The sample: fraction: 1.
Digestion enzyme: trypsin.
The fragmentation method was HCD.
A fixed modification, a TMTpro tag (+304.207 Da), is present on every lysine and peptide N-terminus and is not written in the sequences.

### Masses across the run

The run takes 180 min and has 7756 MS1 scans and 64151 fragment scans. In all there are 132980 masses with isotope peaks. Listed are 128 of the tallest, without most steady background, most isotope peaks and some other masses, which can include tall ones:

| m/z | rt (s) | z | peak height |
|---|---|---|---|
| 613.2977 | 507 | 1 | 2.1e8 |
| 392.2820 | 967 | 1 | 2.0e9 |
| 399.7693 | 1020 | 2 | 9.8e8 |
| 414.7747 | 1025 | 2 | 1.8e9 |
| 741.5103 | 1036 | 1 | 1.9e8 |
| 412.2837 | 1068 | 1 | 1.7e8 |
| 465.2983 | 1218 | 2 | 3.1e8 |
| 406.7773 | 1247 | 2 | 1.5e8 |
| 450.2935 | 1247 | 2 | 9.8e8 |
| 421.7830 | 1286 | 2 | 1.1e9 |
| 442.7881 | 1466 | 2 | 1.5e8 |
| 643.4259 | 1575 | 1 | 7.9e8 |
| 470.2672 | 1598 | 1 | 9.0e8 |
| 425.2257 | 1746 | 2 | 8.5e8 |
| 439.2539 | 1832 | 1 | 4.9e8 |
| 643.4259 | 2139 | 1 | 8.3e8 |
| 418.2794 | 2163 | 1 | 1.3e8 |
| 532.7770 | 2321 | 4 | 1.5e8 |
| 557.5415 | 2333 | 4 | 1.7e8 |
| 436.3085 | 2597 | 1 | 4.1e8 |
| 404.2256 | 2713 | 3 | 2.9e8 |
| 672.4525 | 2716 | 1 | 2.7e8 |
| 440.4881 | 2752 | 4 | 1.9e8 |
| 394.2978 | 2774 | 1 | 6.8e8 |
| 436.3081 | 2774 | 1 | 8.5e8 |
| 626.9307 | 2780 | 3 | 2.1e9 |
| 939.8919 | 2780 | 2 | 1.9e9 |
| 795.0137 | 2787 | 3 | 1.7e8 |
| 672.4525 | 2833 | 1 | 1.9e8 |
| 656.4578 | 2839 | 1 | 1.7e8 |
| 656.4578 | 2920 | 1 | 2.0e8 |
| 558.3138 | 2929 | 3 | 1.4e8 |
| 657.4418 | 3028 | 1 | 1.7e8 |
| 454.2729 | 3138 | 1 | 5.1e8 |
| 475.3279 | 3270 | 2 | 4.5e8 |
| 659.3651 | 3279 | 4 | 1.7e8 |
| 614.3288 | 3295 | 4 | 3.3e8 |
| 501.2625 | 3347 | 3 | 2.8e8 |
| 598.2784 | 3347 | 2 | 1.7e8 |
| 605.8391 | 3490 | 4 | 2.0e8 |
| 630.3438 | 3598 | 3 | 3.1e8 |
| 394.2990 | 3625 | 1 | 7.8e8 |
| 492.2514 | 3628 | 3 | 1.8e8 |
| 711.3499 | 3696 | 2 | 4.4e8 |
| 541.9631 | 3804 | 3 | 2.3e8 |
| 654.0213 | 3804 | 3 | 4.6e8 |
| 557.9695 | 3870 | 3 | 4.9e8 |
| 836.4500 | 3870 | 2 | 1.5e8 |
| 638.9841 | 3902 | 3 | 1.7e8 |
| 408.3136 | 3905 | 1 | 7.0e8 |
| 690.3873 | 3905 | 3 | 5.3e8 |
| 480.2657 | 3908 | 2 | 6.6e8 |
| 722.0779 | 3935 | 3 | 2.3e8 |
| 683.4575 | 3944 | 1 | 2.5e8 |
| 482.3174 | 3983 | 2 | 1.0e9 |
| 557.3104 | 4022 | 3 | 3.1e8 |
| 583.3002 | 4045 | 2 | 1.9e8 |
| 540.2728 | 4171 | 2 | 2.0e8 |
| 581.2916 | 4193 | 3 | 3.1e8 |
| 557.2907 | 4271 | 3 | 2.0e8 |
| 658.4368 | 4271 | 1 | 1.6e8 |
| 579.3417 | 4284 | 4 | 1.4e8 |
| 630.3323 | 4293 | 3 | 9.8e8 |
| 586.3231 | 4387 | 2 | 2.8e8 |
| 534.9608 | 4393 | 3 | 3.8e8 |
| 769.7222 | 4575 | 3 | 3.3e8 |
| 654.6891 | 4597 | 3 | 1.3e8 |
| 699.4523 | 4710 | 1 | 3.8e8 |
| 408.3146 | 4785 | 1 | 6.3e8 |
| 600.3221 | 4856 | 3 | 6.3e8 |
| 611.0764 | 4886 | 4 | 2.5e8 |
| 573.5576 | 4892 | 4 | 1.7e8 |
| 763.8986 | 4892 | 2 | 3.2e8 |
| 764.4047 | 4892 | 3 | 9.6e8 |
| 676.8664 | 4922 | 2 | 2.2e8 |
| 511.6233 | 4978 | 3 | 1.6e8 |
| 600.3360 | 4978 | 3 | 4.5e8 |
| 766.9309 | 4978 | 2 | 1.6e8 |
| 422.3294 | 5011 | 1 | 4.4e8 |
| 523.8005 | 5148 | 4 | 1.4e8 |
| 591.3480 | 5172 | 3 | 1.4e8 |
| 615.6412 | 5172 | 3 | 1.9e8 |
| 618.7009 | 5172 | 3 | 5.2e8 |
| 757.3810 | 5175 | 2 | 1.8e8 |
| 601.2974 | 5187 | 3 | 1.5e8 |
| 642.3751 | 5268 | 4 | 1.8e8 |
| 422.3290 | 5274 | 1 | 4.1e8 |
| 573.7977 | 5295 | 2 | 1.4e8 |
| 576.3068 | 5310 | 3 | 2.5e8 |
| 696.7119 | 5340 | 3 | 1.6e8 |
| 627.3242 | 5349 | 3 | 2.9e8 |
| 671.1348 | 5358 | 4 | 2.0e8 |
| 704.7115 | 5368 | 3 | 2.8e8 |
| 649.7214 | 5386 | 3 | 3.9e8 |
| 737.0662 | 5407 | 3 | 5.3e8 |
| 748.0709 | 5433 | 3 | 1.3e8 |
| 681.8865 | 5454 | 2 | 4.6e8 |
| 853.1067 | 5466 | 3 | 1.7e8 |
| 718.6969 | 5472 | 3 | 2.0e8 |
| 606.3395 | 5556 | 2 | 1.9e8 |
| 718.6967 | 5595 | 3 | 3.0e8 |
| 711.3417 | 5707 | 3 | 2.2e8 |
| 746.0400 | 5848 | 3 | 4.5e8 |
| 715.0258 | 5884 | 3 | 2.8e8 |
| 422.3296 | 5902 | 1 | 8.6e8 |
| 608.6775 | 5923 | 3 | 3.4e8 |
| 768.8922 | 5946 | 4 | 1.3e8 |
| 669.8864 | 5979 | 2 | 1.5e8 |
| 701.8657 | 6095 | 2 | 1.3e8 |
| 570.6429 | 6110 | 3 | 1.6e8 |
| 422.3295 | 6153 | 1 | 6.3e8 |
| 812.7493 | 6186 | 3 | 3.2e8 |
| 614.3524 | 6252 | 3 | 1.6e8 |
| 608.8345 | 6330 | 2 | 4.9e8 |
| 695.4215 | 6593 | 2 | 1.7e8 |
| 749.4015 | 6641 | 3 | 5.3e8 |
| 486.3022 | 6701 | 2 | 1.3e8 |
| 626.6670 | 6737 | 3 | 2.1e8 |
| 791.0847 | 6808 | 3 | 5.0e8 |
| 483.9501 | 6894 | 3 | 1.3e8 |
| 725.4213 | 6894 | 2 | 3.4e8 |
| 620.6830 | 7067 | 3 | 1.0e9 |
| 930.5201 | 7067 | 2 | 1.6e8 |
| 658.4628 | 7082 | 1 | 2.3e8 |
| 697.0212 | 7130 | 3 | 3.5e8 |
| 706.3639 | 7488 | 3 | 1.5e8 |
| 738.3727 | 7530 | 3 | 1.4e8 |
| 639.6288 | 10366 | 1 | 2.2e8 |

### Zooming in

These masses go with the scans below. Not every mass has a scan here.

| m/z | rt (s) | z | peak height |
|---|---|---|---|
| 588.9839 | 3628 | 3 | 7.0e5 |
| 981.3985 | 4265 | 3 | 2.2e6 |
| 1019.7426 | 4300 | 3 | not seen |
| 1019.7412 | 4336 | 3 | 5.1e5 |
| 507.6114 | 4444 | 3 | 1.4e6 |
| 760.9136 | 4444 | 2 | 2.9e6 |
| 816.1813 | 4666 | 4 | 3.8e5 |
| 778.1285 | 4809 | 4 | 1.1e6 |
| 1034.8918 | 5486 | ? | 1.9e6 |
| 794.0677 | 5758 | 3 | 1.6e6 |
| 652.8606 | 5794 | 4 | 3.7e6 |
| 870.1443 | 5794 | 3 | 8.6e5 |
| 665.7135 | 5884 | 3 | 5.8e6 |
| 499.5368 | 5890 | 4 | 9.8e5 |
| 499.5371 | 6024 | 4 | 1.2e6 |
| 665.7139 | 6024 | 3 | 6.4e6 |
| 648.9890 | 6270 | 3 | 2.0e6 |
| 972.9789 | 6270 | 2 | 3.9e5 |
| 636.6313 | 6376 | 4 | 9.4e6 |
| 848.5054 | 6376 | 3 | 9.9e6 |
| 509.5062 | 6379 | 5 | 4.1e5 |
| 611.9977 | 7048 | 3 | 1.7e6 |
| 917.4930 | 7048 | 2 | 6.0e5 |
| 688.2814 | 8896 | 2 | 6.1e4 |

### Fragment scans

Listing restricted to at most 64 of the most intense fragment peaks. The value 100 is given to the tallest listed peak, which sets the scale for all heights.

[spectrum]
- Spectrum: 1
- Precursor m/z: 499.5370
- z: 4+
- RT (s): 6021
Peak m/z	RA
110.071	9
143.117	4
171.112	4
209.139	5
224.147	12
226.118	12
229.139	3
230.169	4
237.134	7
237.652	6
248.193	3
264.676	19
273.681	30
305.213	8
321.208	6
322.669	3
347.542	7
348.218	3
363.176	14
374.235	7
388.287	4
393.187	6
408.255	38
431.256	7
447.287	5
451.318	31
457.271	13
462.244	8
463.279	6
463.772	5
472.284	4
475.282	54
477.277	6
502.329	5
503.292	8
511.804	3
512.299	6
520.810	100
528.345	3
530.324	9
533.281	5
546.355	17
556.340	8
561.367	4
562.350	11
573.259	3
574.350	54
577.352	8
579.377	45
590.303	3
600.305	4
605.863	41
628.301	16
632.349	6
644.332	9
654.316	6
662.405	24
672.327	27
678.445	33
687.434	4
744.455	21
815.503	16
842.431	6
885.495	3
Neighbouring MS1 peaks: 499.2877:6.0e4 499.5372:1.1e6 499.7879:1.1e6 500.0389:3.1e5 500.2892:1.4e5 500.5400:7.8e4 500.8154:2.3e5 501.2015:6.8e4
First choice: S(ph)TVLGLPQHVQK
ID confidence: 0.90
Other contenders: ST(ph)VLGLPQHVQK (0.10)
Localization is not certain.
Marked peaks for the leading candidate: 110.071 [imm. H], 143.117 [int(LG-CO)], 171.112 [int(LG)], 209.139 [int(HV-CO)], 226.118 [int(PQ)], 237.134 [int(HV)], 305.213 [whole tag], 347.542 [y6 3+], 363.176 [int(PQH)], 408.255 [y4 2+], 451.318 [y1], 462.244 [int(PQHV)], 463.772 [y5-NH3 2+], 472.284 [y5 2+], 475.282 [b2-H3PO4], 512.299 [y6-NH3 2+], 520.810 [y6 2+], 561.367 [y2-H2O], 562.350 [y2-NH3], 573.259 [b2], 574.350 [b3-H3PO4], 577.352 [y7 2+], 579.377 [y2], 590.303 [int(PQHVQ)], 605.863 [y8 2+], 644.332 [a3], 654.316 [b3-H2O], 662.405 [y9 2+], 672.327 [b3], 678.445 [y3], 687.434 [b4-H3PO4], 744.455 [b5-H3PO4], 815.503 [y4], 842.431 [b5]

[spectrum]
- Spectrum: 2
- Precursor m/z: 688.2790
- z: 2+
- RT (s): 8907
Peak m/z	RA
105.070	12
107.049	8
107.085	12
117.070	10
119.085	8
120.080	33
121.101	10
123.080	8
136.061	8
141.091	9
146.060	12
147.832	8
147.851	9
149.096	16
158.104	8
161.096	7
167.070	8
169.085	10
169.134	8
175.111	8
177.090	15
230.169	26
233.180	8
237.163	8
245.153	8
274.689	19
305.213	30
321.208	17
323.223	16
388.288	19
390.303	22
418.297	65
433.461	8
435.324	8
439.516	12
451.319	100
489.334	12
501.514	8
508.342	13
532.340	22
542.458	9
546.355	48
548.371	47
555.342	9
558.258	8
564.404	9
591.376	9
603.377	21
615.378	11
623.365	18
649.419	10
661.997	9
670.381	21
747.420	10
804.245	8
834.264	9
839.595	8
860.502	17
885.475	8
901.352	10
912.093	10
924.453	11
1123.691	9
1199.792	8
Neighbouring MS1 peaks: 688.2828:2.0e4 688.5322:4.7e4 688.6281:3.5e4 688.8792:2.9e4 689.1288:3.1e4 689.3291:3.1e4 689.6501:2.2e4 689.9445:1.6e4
First choice: no reliable match

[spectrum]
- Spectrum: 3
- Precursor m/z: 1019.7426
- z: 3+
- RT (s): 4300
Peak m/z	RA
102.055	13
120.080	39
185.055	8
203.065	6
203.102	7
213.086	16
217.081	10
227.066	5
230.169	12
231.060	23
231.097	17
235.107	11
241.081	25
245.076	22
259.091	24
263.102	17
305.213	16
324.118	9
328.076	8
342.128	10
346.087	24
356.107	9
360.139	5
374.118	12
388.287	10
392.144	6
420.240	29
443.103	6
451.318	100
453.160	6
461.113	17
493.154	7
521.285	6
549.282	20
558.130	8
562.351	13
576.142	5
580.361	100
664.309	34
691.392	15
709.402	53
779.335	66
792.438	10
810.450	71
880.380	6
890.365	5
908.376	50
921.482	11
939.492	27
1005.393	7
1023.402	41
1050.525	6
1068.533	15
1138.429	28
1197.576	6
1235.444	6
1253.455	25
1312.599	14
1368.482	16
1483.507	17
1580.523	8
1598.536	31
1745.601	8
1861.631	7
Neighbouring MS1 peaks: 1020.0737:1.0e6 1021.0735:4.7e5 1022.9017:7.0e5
First choice: DEDDEDDDDDDFDEEETEEK
ID confidence: 0.99
Other contenders: -
Marked peaks: 102.055 [imm. E], 120.080 [imm. F], 203.065 [int(DD-CO)], 203.102 [int(ET-CO)], 213.086 [int(ET-H2O)], 217.081 [int(ED-CO)], 227.066 [int(ED-H2O)], 231.060 [int(DD)], 231.097 [int(ET)], 235.107 [int(DF-CO)], 241.081 [int(EE-H2O)], 245.076 [int(ED)], 259.091 [int(EE)], 263.102 [int(DF)], 305.213 [whole tag], 342.128 [int(EET-H2O)], 346.087 [int(DDD)], 356.107 [int(DEE-H2O)], 360.139 [int(EET)], 374.118 [int(DEE)], 392.144 [int(FDE)], 420.240 [b1], 451.318 [y1], 461.113 [int(DDDD)], 493.154 [int(DDDF)], 521.285 [a2], 549.282 [b2], 562.351 [y2-H2O], 580.361 [y2], 664.309 [b3], 691.392 [y3-H2O], 709.402 [y3], 779.335 [b4], 792.438 [y4-H2O], 810.450 [y4], 880.380 [a5], 890.365 [b5-H2O], 908.376 [b5], 921.482 [y5-H2O], 939.492 [y5], 1005.393 [b6-H2O], 1023.402 [b6], 1050.525 [y6-H2O], 1068.533 [y6], 1138.429 [b7], 1197.576 [y7], 1235.444 [b8-H2O], 1253.455 [b8], 1312.599 [y8], 1368.482 [b9], 1483.507 [b10], 1580.523 [b11-H2O], 1598.536 [b11], 1745.601 [b12]

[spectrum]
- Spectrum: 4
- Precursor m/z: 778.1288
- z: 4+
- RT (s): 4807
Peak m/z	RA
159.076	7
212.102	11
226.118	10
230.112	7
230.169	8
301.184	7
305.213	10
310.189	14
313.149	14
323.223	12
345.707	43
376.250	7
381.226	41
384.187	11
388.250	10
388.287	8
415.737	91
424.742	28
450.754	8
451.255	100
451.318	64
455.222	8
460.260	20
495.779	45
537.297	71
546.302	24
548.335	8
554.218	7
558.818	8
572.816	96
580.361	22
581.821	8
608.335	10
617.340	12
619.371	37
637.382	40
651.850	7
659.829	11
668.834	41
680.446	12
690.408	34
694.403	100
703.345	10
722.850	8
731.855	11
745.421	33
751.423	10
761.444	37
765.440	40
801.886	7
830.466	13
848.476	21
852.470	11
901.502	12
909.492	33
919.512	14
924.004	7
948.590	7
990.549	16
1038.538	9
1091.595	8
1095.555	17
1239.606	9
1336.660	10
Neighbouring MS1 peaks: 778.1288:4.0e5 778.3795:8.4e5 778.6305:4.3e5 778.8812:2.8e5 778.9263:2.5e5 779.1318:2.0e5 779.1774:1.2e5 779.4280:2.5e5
First choice: AATAAASAATAASAASGS(ph)PGSGEGSAGGEK
ID confidence: 0.80
Other contenders: AATAAASAATAAS(ph)AASGSPGSGEGSAGGEK (0.15)
Localization is not certain.
Marked peaks for the leading candidate: 159.076 [int(AS)], 212.102 [int(AAS-H2O)], 230.112 [int(AAS)], 305.213 [whole tag], 310.189 [y3-H2O 2+], 376.250 [b1], 451.318 [y1], 548.335 [b3], 580.361 [y2], 619.371 [b4], 637.382 [y3], 659.829 [y12-H2O 2+], 668.834 [y12 2+], 690.408 [b5], 694.403 [y4], 703.345 [y13-H3PO4 2+], 731.855 [y14-H3PO4 2+], 761.444 [b6], 765.440 [y5], 830.466 [b7-H2O], 848.476 [b7], 852.470 [y6], 901.502 [b8-H2O], 909.492 [y7], 919.512 [b8], 990.549 [b9], 1038.538 [y8], 1091.595 [b10], 1095.555 [y9], 1239.606 [y11], 1336.660 [y12]

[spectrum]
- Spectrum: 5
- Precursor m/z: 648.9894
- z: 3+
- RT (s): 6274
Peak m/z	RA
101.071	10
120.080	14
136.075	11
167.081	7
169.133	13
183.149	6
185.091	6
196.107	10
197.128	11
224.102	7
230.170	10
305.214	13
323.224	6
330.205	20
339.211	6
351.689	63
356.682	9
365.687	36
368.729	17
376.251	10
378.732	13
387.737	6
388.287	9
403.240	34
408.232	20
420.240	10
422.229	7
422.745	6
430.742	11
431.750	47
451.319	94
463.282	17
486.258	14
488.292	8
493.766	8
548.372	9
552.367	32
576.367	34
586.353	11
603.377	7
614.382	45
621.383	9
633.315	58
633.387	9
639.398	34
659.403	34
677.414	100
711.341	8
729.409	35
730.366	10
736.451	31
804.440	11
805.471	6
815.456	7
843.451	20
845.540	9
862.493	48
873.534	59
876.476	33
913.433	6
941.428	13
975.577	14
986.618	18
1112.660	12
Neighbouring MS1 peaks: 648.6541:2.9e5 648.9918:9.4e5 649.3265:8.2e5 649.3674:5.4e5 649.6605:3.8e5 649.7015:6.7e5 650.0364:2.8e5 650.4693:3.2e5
First choice: DSGS(ph)PLQFDYK
ID confidence: 0.90
Other contenders: -
Marked peaks: 101.071 [imm. Q], 120.080 [imm. F], 136.075 [imm. Y], 305.214 [whole tag], 420.240 [b1], 451.319 [y1], 493.766 [y5-H2O 2+], 614.382 [y2], 633.315 [b4-H3PO4], 711.341 [y9-NH3 2+], 729.409 [y3], 730.366 [b5-H3PO4], 843.451 [b6-H3PO4], 876.476 [y4], 913.433 [a6], 941.428 [b6]

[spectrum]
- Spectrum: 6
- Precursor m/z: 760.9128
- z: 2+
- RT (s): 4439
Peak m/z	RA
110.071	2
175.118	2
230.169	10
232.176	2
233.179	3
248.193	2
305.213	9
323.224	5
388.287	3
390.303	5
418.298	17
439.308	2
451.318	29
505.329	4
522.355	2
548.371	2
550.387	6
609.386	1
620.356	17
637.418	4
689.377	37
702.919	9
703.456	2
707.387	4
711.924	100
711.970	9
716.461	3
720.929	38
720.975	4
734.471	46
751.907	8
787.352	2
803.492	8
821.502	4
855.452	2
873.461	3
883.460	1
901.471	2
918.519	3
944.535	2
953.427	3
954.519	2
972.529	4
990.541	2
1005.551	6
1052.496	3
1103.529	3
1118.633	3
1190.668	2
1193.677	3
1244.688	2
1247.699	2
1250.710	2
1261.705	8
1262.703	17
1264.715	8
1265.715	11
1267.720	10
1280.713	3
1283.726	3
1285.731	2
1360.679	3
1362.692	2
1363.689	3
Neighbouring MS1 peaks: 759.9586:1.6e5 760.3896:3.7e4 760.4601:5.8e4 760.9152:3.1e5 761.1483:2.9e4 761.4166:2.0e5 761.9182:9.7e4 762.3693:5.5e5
First choice: LSDS(ph)PSVK
ID confidence: 0.99
Other contenders: -
Marked peaks: 305.213 [whole tag], 390.303 [a1], 418.298 [b1], 451.318 [y1], 505.329 [b2], 550.387 [y2], 620.356 [b3], 637.418 [y3], 689.377 [b4-H3PO4], 711.924 [prec-H3PO4 2+], 716.461 [y4-H2O], 734.471 [y4], 751.907 [prec-H2O 2+], 787.352 [b4], 803.492 [y5-H3PO4], 873.461 [b6-H3PO4], 883.460 [y5-H2O], 901.471 [y5], 918.519 [y6-H3PO4], 953.427 [b6-H2O], 972.529 [b7-H3PO4], 1005.551 [y7-H3PO4], 1052.496 [b7-H2O], 1103.529 [y7]

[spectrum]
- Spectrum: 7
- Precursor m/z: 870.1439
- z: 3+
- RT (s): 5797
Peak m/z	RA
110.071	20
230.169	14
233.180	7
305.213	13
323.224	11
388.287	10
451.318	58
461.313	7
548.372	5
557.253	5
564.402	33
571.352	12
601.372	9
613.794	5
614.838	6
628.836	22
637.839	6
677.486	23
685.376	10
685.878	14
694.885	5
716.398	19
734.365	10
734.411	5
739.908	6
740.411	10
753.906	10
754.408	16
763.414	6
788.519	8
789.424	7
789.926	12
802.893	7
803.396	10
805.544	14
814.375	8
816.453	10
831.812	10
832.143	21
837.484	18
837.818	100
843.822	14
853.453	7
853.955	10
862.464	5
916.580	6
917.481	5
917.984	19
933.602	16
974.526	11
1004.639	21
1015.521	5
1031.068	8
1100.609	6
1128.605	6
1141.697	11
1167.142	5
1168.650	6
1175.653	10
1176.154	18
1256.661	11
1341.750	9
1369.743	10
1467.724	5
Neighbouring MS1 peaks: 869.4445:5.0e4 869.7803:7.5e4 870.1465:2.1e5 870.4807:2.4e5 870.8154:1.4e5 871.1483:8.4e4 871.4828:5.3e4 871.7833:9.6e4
First choice: RAS(ph)DGGANIQLHAQQLLK
ID confidence: 0.90
Other contenders: -
Marked peaks: 110.071 [imm. H], 305.213 [whole tag], 451.318 [y1], 461.313 [b1], 557.253 [b8 2+], 564.402 [y2], 571.352 [y7 2+], 601.372 [b3-H3PO4], 613.794 [b9 2+], 628.836 [b10-H3PO4 2+], 677.486 [y3], 685.376 [b11-H3PO4 2+], 685.878 [b11-H3PO4 2+ isotope], 716.398 [b4-H3PO4], 734.365 [b11 2+], 753.906 [b12-H3PO4 2+], 754.408 [b12-H3PO4 2+ isotope], 788.519 [y4-NH3], 789.424 [b13-H3PO4 2+], 789.926 [b13-H3PO4 2+ isotope], 802.893 [b12 2+], 803.396 [b12 2+ isotope], 805.544 [y4], 814.375 [b4], 837.484 [prec-H3PO4 3+], 853.453 [b14-H3PO4 2+], 853.955 [b14-H3PO4 2+ isotope], 916.580 [y5-NH3], 917.481 [b15-H3PO4 2+], 933.602 [y5], 1004.639 [y6], 1015.521 [b8-H3PO4], 1128.605 [b9-H3PO4], 1141.697 [y7], 1256.661 [b10-H3PO4], 1369.743 [b11-H3PO4], 1467.724 [b11]

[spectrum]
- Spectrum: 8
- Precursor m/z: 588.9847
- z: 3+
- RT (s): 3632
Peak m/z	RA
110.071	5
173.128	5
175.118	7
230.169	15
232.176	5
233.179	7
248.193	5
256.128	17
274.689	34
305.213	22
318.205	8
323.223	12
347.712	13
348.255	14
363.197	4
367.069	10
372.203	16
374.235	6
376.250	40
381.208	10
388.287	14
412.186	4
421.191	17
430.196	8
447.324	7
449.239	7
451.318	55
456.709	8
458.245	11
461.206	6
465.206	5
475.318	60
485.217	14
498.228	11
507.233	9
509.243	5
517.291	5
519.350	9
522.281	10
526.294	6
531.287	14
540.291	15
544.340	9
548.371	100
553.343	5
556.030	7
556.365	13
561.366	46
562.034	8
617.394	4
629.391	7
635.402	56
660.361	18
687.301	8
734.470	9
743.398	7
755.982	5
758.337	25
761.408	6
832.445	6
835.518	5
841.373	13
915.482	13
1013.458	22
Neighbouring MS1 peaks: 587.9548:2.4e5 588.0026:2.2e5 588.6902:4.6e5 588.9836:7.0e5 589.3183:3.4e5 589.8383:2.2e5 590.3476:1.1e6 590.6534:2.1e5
First choice: S(ph)GTGATATVSPK
ID confidence: 0.50
Other contenders: SGT(ph)GATATVSPK (0.45)
Localization is not certain.
Marked peaks for the leading candidate: 274.689 [y2 2+], 305.213 [whole tag], 318.205 [y3 2+], 451.318 [y1], 548.371 [y2], 617.394 [y3-H2O], 635.402 [y3], 660.361 [b5-H3PO4], 687.301 [b4], 734.470 [y4], 758.337 [b5], 761.408 [b6-H3PO4], 832.445 [b7-H3PO4], 835.518 [y5], 841.373 [b6-H2O], 1013.458 [b8-H2O]

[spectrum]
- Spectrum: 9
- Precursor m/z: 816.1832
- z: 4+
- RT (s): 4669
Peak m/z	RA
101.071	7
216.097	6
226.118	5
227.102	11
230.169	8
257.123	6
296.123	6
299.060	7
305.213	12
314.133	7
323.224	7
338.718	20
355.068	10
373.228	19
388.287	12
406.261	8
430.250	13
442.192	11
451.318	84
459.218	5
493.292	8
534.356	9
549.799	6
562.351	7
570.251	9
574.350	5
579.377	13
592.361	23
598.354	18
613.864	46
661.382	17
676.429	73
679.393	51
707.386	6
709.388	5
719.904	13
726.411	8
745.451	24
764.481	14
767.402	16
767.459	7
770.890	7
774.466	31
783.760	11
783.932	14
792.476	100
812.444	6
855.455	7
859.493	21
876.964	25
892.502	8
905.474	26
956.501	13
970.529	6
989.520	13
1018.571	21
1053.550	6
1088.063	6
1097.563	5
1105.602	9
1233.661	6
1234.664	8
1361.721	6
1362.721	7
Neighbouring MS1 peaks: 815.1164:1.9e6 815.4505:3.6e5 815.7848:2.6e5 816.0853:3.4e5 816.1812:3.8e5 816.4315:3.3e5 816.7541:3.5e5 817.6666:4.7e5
First choice: SSEVSKPDGAGEGPAQSLTEQM(ox)K
ID confidence: 0.99
Other contenders: -
Marked peaks: 101.071 [imm. Q], 226.118 [int(GPA)], 305.213 [whole tag], 451.318 [y1], 534.356 [y2-CH4SO], 598.354 [y2], 613.864 [b6 2+], 679.393 [a4], 707.386 [b4], 709.388 [y3-NH3], 719.904 [b8 2+], 726.411 [y3], 783.932 [b10 2+], 812.444 [b11 2+], 855.455 [y4], 876.964 [b12 2+], 892.502 [y5-CH4SO], 905.474 [b13 2+], 956.501 [y5], 989.520 [b15 2+], 1053.550 [b16 2+], 1088.063 [b17-H2O 2+]

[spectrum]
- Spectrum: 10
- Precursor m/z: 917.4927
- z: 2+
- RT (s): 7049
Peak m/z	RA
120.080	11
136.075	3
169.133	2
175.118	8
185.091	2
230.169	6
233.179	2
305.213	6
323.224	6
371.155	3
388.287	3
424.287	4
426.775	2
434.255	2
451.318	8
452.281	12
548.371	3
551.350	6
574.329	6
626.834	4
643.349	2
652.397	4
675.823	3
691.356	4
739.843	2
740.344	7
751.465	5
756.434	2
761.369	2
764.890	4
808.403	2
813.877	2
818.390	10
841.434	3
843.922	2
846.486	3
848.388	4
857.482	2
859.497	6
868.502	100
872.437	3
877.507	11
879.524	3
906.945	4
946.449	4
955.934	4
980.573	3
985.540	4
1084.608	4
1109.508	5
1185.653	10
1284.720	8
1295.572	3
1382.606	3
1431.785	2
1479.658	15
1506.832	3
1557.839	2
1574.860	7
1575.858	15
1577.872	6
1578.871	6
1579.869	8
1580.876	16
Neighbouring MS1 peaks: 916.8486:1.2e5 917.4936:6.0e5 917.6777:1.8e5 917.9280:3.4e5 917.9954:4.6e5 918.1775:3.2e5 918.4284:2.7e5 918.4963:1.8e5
First choice: FVTVQTIS(ph)GTGALR
ID confidence: 0.98
Other contenders: -
Marked peaks: 120.080 [imm. F], 175.118 [y1], 305.213 [whole tag], 424.287 [a1], 452.281 [b1], 551.350 [b2], 574.329 [y6], 643.349 [y7-H3PO4], 652.397 [b3], 751.465 [b4], 756.434 [y8-H3PO4], 857.482 [y9-H3PO4], 868.502 [prec-H3PO4 2+], 879.524 [b5], 980.573 [b6], 985.540 [y10-H3PO4], 1084.608 [y11-H3PO4], 1185.653 [y12-H3PO4], 1284.720 [y13-H3PO4]

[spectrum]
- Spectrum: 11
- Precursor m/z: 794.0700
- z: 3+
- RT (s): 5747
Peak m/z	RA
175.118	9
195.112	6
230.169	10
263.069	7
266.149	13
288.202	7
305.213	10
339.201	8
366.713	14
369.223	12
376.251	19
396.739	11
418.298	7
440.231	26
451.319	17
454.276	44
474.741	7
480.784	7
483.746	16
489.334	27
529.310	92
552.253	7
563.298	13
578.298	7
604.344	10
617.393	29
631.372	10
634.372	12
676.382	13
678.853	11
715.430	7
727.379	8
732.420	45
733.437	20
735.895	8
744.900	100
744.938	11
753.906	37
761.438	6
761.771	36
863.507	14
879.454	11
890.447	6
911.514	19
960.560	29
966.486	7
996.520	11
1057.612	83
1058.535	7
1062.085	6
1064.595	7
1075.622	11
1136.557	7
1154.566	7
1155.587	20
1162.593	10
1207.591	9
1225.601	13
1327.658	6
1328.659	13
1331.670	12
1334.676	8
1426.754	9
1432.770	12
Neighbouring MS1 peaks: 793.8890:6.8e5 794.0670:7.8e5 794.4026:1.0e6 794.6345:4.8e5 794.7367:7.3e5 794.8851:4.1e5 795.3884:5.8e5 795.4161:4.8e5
First choice: ALQDM(ox)SSTAPPAPLQPS(ph)IR
ID confidence: 0.98
Other contenders: -
Marked peaks: 175.118 [y1], 195.112 [int(PP)], 263.069 [int(DM(ox))], 266.149 [int(APP)], 288.202 [y2], 305.213 [whole tag], 339.201 [int(PLQ)], 376.251 [b1], 396.739 [y7-H3PO4 2+], 454.276 [y4-H3PO4], 480.784 [y9-H3PO4 2+], 489.334 [b2], 529.310 [y10-H3PO4 2+], 552.253 [y4], 578.298 [y10 2+], 604.344 [int(PPAPLQ)], 617.393 [b3], 732.420 [b4], 863.507 [y8-H3PO4], 879.454 [b5], 890.447 [y7], 960.560 [y9-H3PO4], 966.486 [b6], 1057.612 [y10-H3PO4], 1058.535 [y9], 1136.557 [b8-H2O], 1154.566 [b8], 1155.587 [y10], 1207.591 [b9-H2O], 1225.601 [b9], 1426.754 [b12-CH4SO]

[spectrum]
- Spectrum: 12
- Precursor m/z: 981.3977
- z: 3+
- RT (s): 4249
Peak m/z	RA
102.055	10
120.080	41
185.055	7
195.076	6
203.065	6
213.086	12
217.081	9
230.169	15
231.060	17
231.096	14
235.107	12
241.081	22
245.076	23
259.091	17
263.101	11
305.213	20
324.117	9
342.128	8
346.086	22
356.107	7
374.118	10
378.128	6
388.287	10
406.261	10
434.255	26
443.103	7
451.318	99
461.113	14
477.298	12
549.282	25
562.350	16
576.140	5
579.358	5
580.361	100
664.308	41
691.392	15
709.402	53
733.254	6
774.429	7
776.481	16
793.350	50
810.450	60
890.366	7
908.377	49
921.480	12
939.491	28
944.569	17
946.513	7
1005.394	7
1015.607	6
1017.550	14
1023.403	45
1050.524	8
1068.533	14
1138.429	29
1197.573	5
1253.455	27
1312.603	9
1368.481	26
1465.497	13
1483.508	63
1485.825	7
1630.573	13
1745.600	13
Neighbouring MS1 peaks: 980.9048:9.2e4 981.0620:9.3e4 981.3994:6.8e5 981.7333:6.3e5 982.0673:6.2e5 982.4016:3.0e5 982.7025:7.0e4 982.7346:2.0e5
Against scan 3, the neutral mass is about 115.03 Da lighter. Recurring here: scan 3's y1, y2, y3, y4, y5, y6, y7 and y8. Moved by the same mass: that scan's b2 to 434.255 (b1 here), b3 to 549.282 (b2 here), b4 to 664.308 (b3 here), b5 to 793.350 (b4 here), b6 to 908.377 (b5 here).
First choice: EDDEDDDDDDFDEEETEEK
ID confidence: 0.99
Other contenders: -
Marked peaks: 102.055 [imm. E], 120.080 [imm. F], 203.065 [int(DD-CO)], 213.086 [int(ET-H2O)], 217.081 [int(DE-CO)], 231.060 [int(DD)], 231.096 [int(ET)], 235.107 [int(DF-CO)], 241.081 [int(EE-H2O)], 245.076 [int(DE)], 259.091 [int(EE)], 263.101 [int(DF)], 305.213 [whole tag], 346.086 [int(DDD)], 356.107 [int(DEE-H2O)], 374.118 [int(DEE)], 378.128 [int(DDF)], 406.261 [a1], 434.255 [b1], 451.318 [y1], 461.113 [int(DDDD)], 549.282 [b2], 562.350 [y2-H2O], 580.361 [y2], 664.308 [b3], 691.392 [y3-H2O], 709.402 [y3], 793.350 [b4], 810.450 [y4], 890.366 [b5-H2O], 908.377 [b5], 921.480 [y5-H2O], 939.491 [y5], 1005.394 [b6-H2O], 1023.403 [b6], 1050.524 [y6-H2O], 1068.533 [y6], 1138.429 [b7], 1197.573 [y7], 1253.455 [b8], 1312.603 [y8], 1368.481 [b9], 1465.497 [b10-H2O], 1483.508 [b10], 1630.573 [b11], 1745.600 [b12]

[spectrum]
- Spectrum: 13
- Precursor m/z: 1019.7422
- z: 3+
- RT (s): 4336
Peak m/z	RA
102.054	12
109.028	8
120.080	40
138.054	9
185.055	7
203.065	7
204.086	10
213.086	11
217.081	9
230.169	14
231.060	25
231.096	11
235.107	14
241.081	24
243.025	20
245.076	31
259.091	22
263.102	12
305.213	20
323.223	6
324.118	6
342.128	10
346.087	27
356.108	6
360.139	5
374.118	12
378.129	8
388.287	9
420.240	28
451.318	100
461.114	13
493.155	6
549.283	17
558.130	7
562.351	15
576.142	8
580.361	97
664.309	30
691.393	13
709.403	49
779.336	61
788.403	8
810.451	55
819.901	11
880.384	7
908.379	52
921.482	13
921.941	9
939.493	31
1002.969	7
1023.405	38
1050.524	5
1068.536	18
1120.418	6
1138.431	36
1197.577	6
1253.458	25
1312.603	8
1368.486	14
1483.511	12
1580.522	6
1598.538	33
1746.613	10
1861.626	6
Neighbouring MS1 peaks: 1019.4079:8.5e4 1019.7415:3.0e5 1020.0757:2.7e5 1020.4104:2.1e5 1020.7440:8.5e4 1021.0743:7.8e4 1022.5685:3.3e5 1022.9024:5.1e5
Same precursor as scan 3. Recurring here: that scan's y1, y2, y3, y4, y5, y6, y7 and y8.
First choice: DEDDEDDDDDDFDEEETEEK
ID confidence: 0.99
Other contenders: -
Marked peaks: 102.054 [imm. E], 120.080 [imm. F], 203.065 [int(DD-CO)], 213.086 [int(ET-H2O)], 217.081 [int(ED-CO)], 231.060 [int(DD)], 231.096 [int(ET)], 235.107 [int(DF-CO)], 241.081 [int(EE-H2O)], 245.076 [int(ED)], 259.091 [int(EE)], 263.102 [int(DF)], 305.213 [whole tag], 342.128 [int(EET-H2O)], 346.087 [int(DDD)], 356.108 [int(DEE-H2O)], 360.139 [int(EET)], 374.118 [int(DEE)], 378.129 [int(DDF)], 420.240 [b1], 451.318 [y1], 461.114 [int(DDDD)], 493.155 [int(DDDF)], 549.283 [b2], 562.351 [y2-H2O], 580.361 [y2], 664.309 [b3], 691.393 [y3-H2O], 709.403 [y3], 779.336 [b4], 810.451 [y4], 880.384 [a5], 908.379 [b5], 921.482 [y5-H2O], 939.493 [y5], 1023.405 [b6], 1050.524 [y6-H2O], 1068.536 [y6], 1120.418 [b7-H2O], 1138.431 [b7], 1197.577 [y7], 1253.458 [b8], 1312.603 [y8], 1368.486 [b9], 1483.511 [b10], 1580.522 [b11-H2O], 1598.538 [b11]

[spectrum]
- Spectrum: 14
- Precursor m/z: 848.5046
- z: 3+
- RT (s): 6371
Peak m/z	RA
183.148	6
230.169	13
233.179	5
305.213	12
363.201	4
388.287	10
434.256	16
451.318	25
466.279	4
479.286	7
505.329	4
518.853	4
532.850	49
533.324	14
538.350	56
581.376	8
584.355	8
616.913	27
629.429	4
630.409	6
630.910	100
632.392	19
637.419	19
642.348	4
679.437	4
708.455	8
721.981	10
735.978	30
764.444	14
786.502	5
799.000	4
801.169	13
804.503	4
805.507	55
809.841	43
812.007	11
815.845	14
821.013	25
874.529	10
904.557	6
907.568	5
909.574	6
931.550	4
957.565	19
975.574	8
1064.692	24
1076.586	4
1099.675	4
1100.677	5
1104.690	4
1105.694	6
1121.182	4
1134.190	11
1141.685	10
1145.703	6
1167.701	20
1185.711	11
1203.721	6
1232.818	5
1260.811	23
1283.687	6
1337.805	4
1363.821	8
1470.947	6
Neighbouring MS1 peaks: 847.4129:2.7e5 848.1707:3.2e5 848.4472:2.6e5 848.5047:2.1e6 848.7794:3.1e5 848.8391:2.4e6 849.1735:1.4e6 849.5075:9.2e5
First choice: EVVKPVPITS(ph)PAVSK
ID confidence: 0.99
Other contenders: -
Marked peaks: 305.213 [whole tag], 434.256 [b1], 451.318 [y1], 505.329 [a2], 532.850 [b4 2+], 533.324 [b2], 538.350 [y2], 581.376 [b5 2+], 629.429 [int(VKP)], 630.910 [b6 2+], 632.392 [b3], 637.419 [y3], 642.348 [y9 2+], 679.437 [b7 2+], 708.455 [y4], 735.978 [b8 2+], 786.502 [b9 2+], 805.507 [y5], 815.845 [prec-H3PO4 3+], 821.013 [b10-H3PO4 2+], 874.529 [y6-H3PO4], 907.568 [y12-H3PO4 2+], 975.574 [y7-H3PO4], 1064.692 [b4], 1185.711 [y9-H3PO4], 1232.818 [a6], 1260.811 [b6], 1283.687 [y9], 1470.947 [b8]

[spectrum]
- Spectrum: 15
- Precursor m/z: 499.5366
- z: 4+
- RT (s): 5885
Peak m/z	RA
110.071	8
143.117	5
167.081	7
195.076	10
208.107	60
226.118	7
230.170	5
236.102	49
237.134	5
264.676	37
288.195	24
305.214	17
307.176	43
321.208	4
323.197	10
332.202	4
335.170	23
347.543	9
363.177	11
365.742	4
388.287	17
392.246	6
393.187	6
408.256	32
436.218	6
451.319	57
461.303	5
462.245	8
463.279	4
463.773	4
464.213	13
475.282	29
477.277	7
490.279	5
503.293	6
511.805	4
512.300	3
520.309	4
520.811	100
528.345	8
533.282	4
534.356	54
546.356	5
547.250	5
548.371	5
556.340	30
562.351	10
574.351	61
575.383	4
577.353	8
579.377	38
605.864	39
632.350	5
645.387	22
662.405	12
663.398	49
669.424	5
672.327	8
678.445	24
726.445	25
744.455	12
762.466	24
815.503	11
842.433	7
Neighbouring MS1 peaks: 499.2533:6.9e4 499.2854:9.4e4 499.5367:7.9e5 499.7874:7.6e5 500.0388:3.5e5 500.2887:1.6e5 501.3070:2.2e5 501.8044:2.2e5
The same precursor as scan 1, but 2 min earlier. A modification may sit on another residue here, which would move the fragments between the two sites. Shared peaks include that scan's y3, y4, y4 2+, y6 2+, y6 3+, y7 2+, y8 2+ and y9 2+.
First choice: ST(ph)VLGLPQHVQK
ID confidence: 0.95
Other contenders: -
Marked peaks: 110.071 [imm. H], 226.118 [int(PQ)], 237.134 [int(HV)], 305.214 [whole tag], 347.543 [y6 3+], 363.177 [int(PQH)], 392.246 [b1], 408.256 [y4 2+], 451.319 [y1], 462.245 [int(PQHV)], 463.773 [y5-NH3 2+], 475.282 [b2-H3PO4], 512.300 [y6-NH3 2+], 520.811 [y6 2+], 562.351 [y2-NH3], 574.351 [b3-H3PO4], 577.353 [y7 2+], 579.377 [y2], 605.864 [y8 2+], 662.405 [y9 2+], 672.327 [b3], 678.445 [y3], 744.455 [b5-H3PO4], 815.503 [y4], 842.433 [b5]

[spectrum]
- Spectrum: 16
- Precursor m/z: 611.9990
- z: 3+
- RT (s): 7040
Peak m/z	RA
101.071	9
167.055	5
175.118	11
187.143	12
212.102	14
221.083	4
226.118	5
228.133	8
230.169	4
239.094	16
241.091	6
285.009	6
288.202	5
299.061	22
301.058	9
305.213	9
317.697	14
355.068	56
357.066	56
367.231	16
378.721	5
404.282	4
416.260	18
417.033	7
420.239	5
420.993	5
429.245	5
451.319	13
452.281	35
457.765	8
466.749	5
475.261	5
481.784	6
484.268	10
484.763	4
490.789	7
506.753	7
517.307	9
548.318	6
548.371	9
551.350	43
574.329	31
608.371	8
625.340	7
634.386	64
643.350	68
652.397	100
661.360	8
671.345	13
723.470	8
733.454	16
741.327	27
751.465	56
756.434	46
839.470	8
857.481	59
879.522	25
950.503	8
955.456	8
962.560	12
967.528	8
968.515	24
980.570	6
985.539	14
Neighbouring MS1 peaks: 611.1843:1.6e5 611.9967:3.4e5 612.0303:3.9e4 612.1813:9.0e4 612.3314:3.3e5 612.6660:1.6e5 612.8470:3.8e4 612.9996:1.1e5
The same neutral mass as scan 10, at another charge and at about the same time. Recurring here: scan 10's b1, b2, b3, b4, b5, b6, y1 and y6.
First choice: FVTVQTIS(ph)GTGALR
ID confidence: 0.99
Other contenders: -
Marked peaks: 101.071 [imm. Q], 175.118 [y1], 228.133 [int(VQ)], 288.202 [y2], 305.213 [whole tag], 378.721 [y8-H3PO4 2+], 416.260 [y4], 429.245 [y9-H3PO4 2+], 452.281 [b1], 517.307 [y5], 551.350 [b2], 574.329 [y6], 634.386 [b3-H2O], 643.350 [y7-H3PO4], 652.397 [b3], 723.470 [a4], 733.454 [b4-H2O], 741.327 [y7], 751.465 [b4], 756.434 [y8-H3PO4], 857.481 [y9-H3PO4], 879.522 [b5], 955.456 [y9], 962.560 [b6-H2O], 980.570 [b6], 985.539 [y10-H3PO4]

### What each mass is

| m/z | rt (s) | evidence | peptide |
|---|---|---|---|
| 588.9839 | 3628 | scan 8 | S(ph)GTGATATVSPK (site uncertain) |
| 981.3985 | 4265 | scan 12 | EDDEDDDDDDFDEEETEEK |
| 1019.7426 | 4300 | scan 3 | DEDDEDDDDDDFDEEETEEK |
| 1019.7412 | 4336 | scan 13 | DEDDEDDDDDDFDEEETEEK |
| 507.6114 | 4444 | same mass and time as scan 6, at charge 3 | LSDS(ph)PSVK |
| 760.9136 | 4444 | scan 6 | LSDS(ph)PSVK |
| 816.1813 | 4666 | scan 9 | SSEVSKPDGAGEGPAQSLTEQM(ox)K |
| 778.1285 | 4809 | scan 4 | AATAAASAATAASAASGS(ph)PGSGEGSAGGEK (site uncertain) |
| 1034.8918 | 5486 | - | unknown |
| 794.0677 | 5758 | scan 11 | ALQDM(ox)SSTAPPAPLQPS(ph)IR |
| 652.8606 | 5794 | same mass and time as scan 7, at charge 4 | RAS(ph)DGGANIQLHAQQLLK |
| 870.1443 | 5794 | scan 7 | RAS(ph)DGGANIQLHAQQLLK |
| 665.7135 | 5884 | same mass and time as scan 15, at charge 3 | ST(ph)VLGLPQHVQK |
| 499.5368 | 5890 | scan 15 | ST(ph)VLGLPQHVQK |
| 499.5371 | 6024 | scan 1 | S(ph)TVLGLPQHVQK (site uncertain) |
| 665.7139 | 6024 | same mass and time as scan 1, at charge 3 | S(ph)TVLGLPQHVQK (site uncertain) |
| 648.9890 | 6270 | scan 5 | DSGS(ph)PLQFDYK |
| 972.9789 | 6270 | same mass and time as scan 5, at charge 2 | DSGS(ph)PLQFDYK |
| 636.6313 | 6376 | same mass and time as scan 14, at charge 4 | EVVKPVPITS(ph)PAVSK |
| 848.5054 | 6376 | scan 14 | EVVKPVPITS(ph)PAVSK |
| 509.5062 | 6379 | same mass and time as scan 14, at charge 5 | EVVKPVPITS(ph)PAVSK |
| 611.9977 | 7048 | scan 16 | FVTVQTIS(ph)GTGALR |
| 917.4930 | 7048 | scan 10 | FVTVQTIS(ph)GTGALR |
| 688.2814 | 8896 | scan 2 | unknown |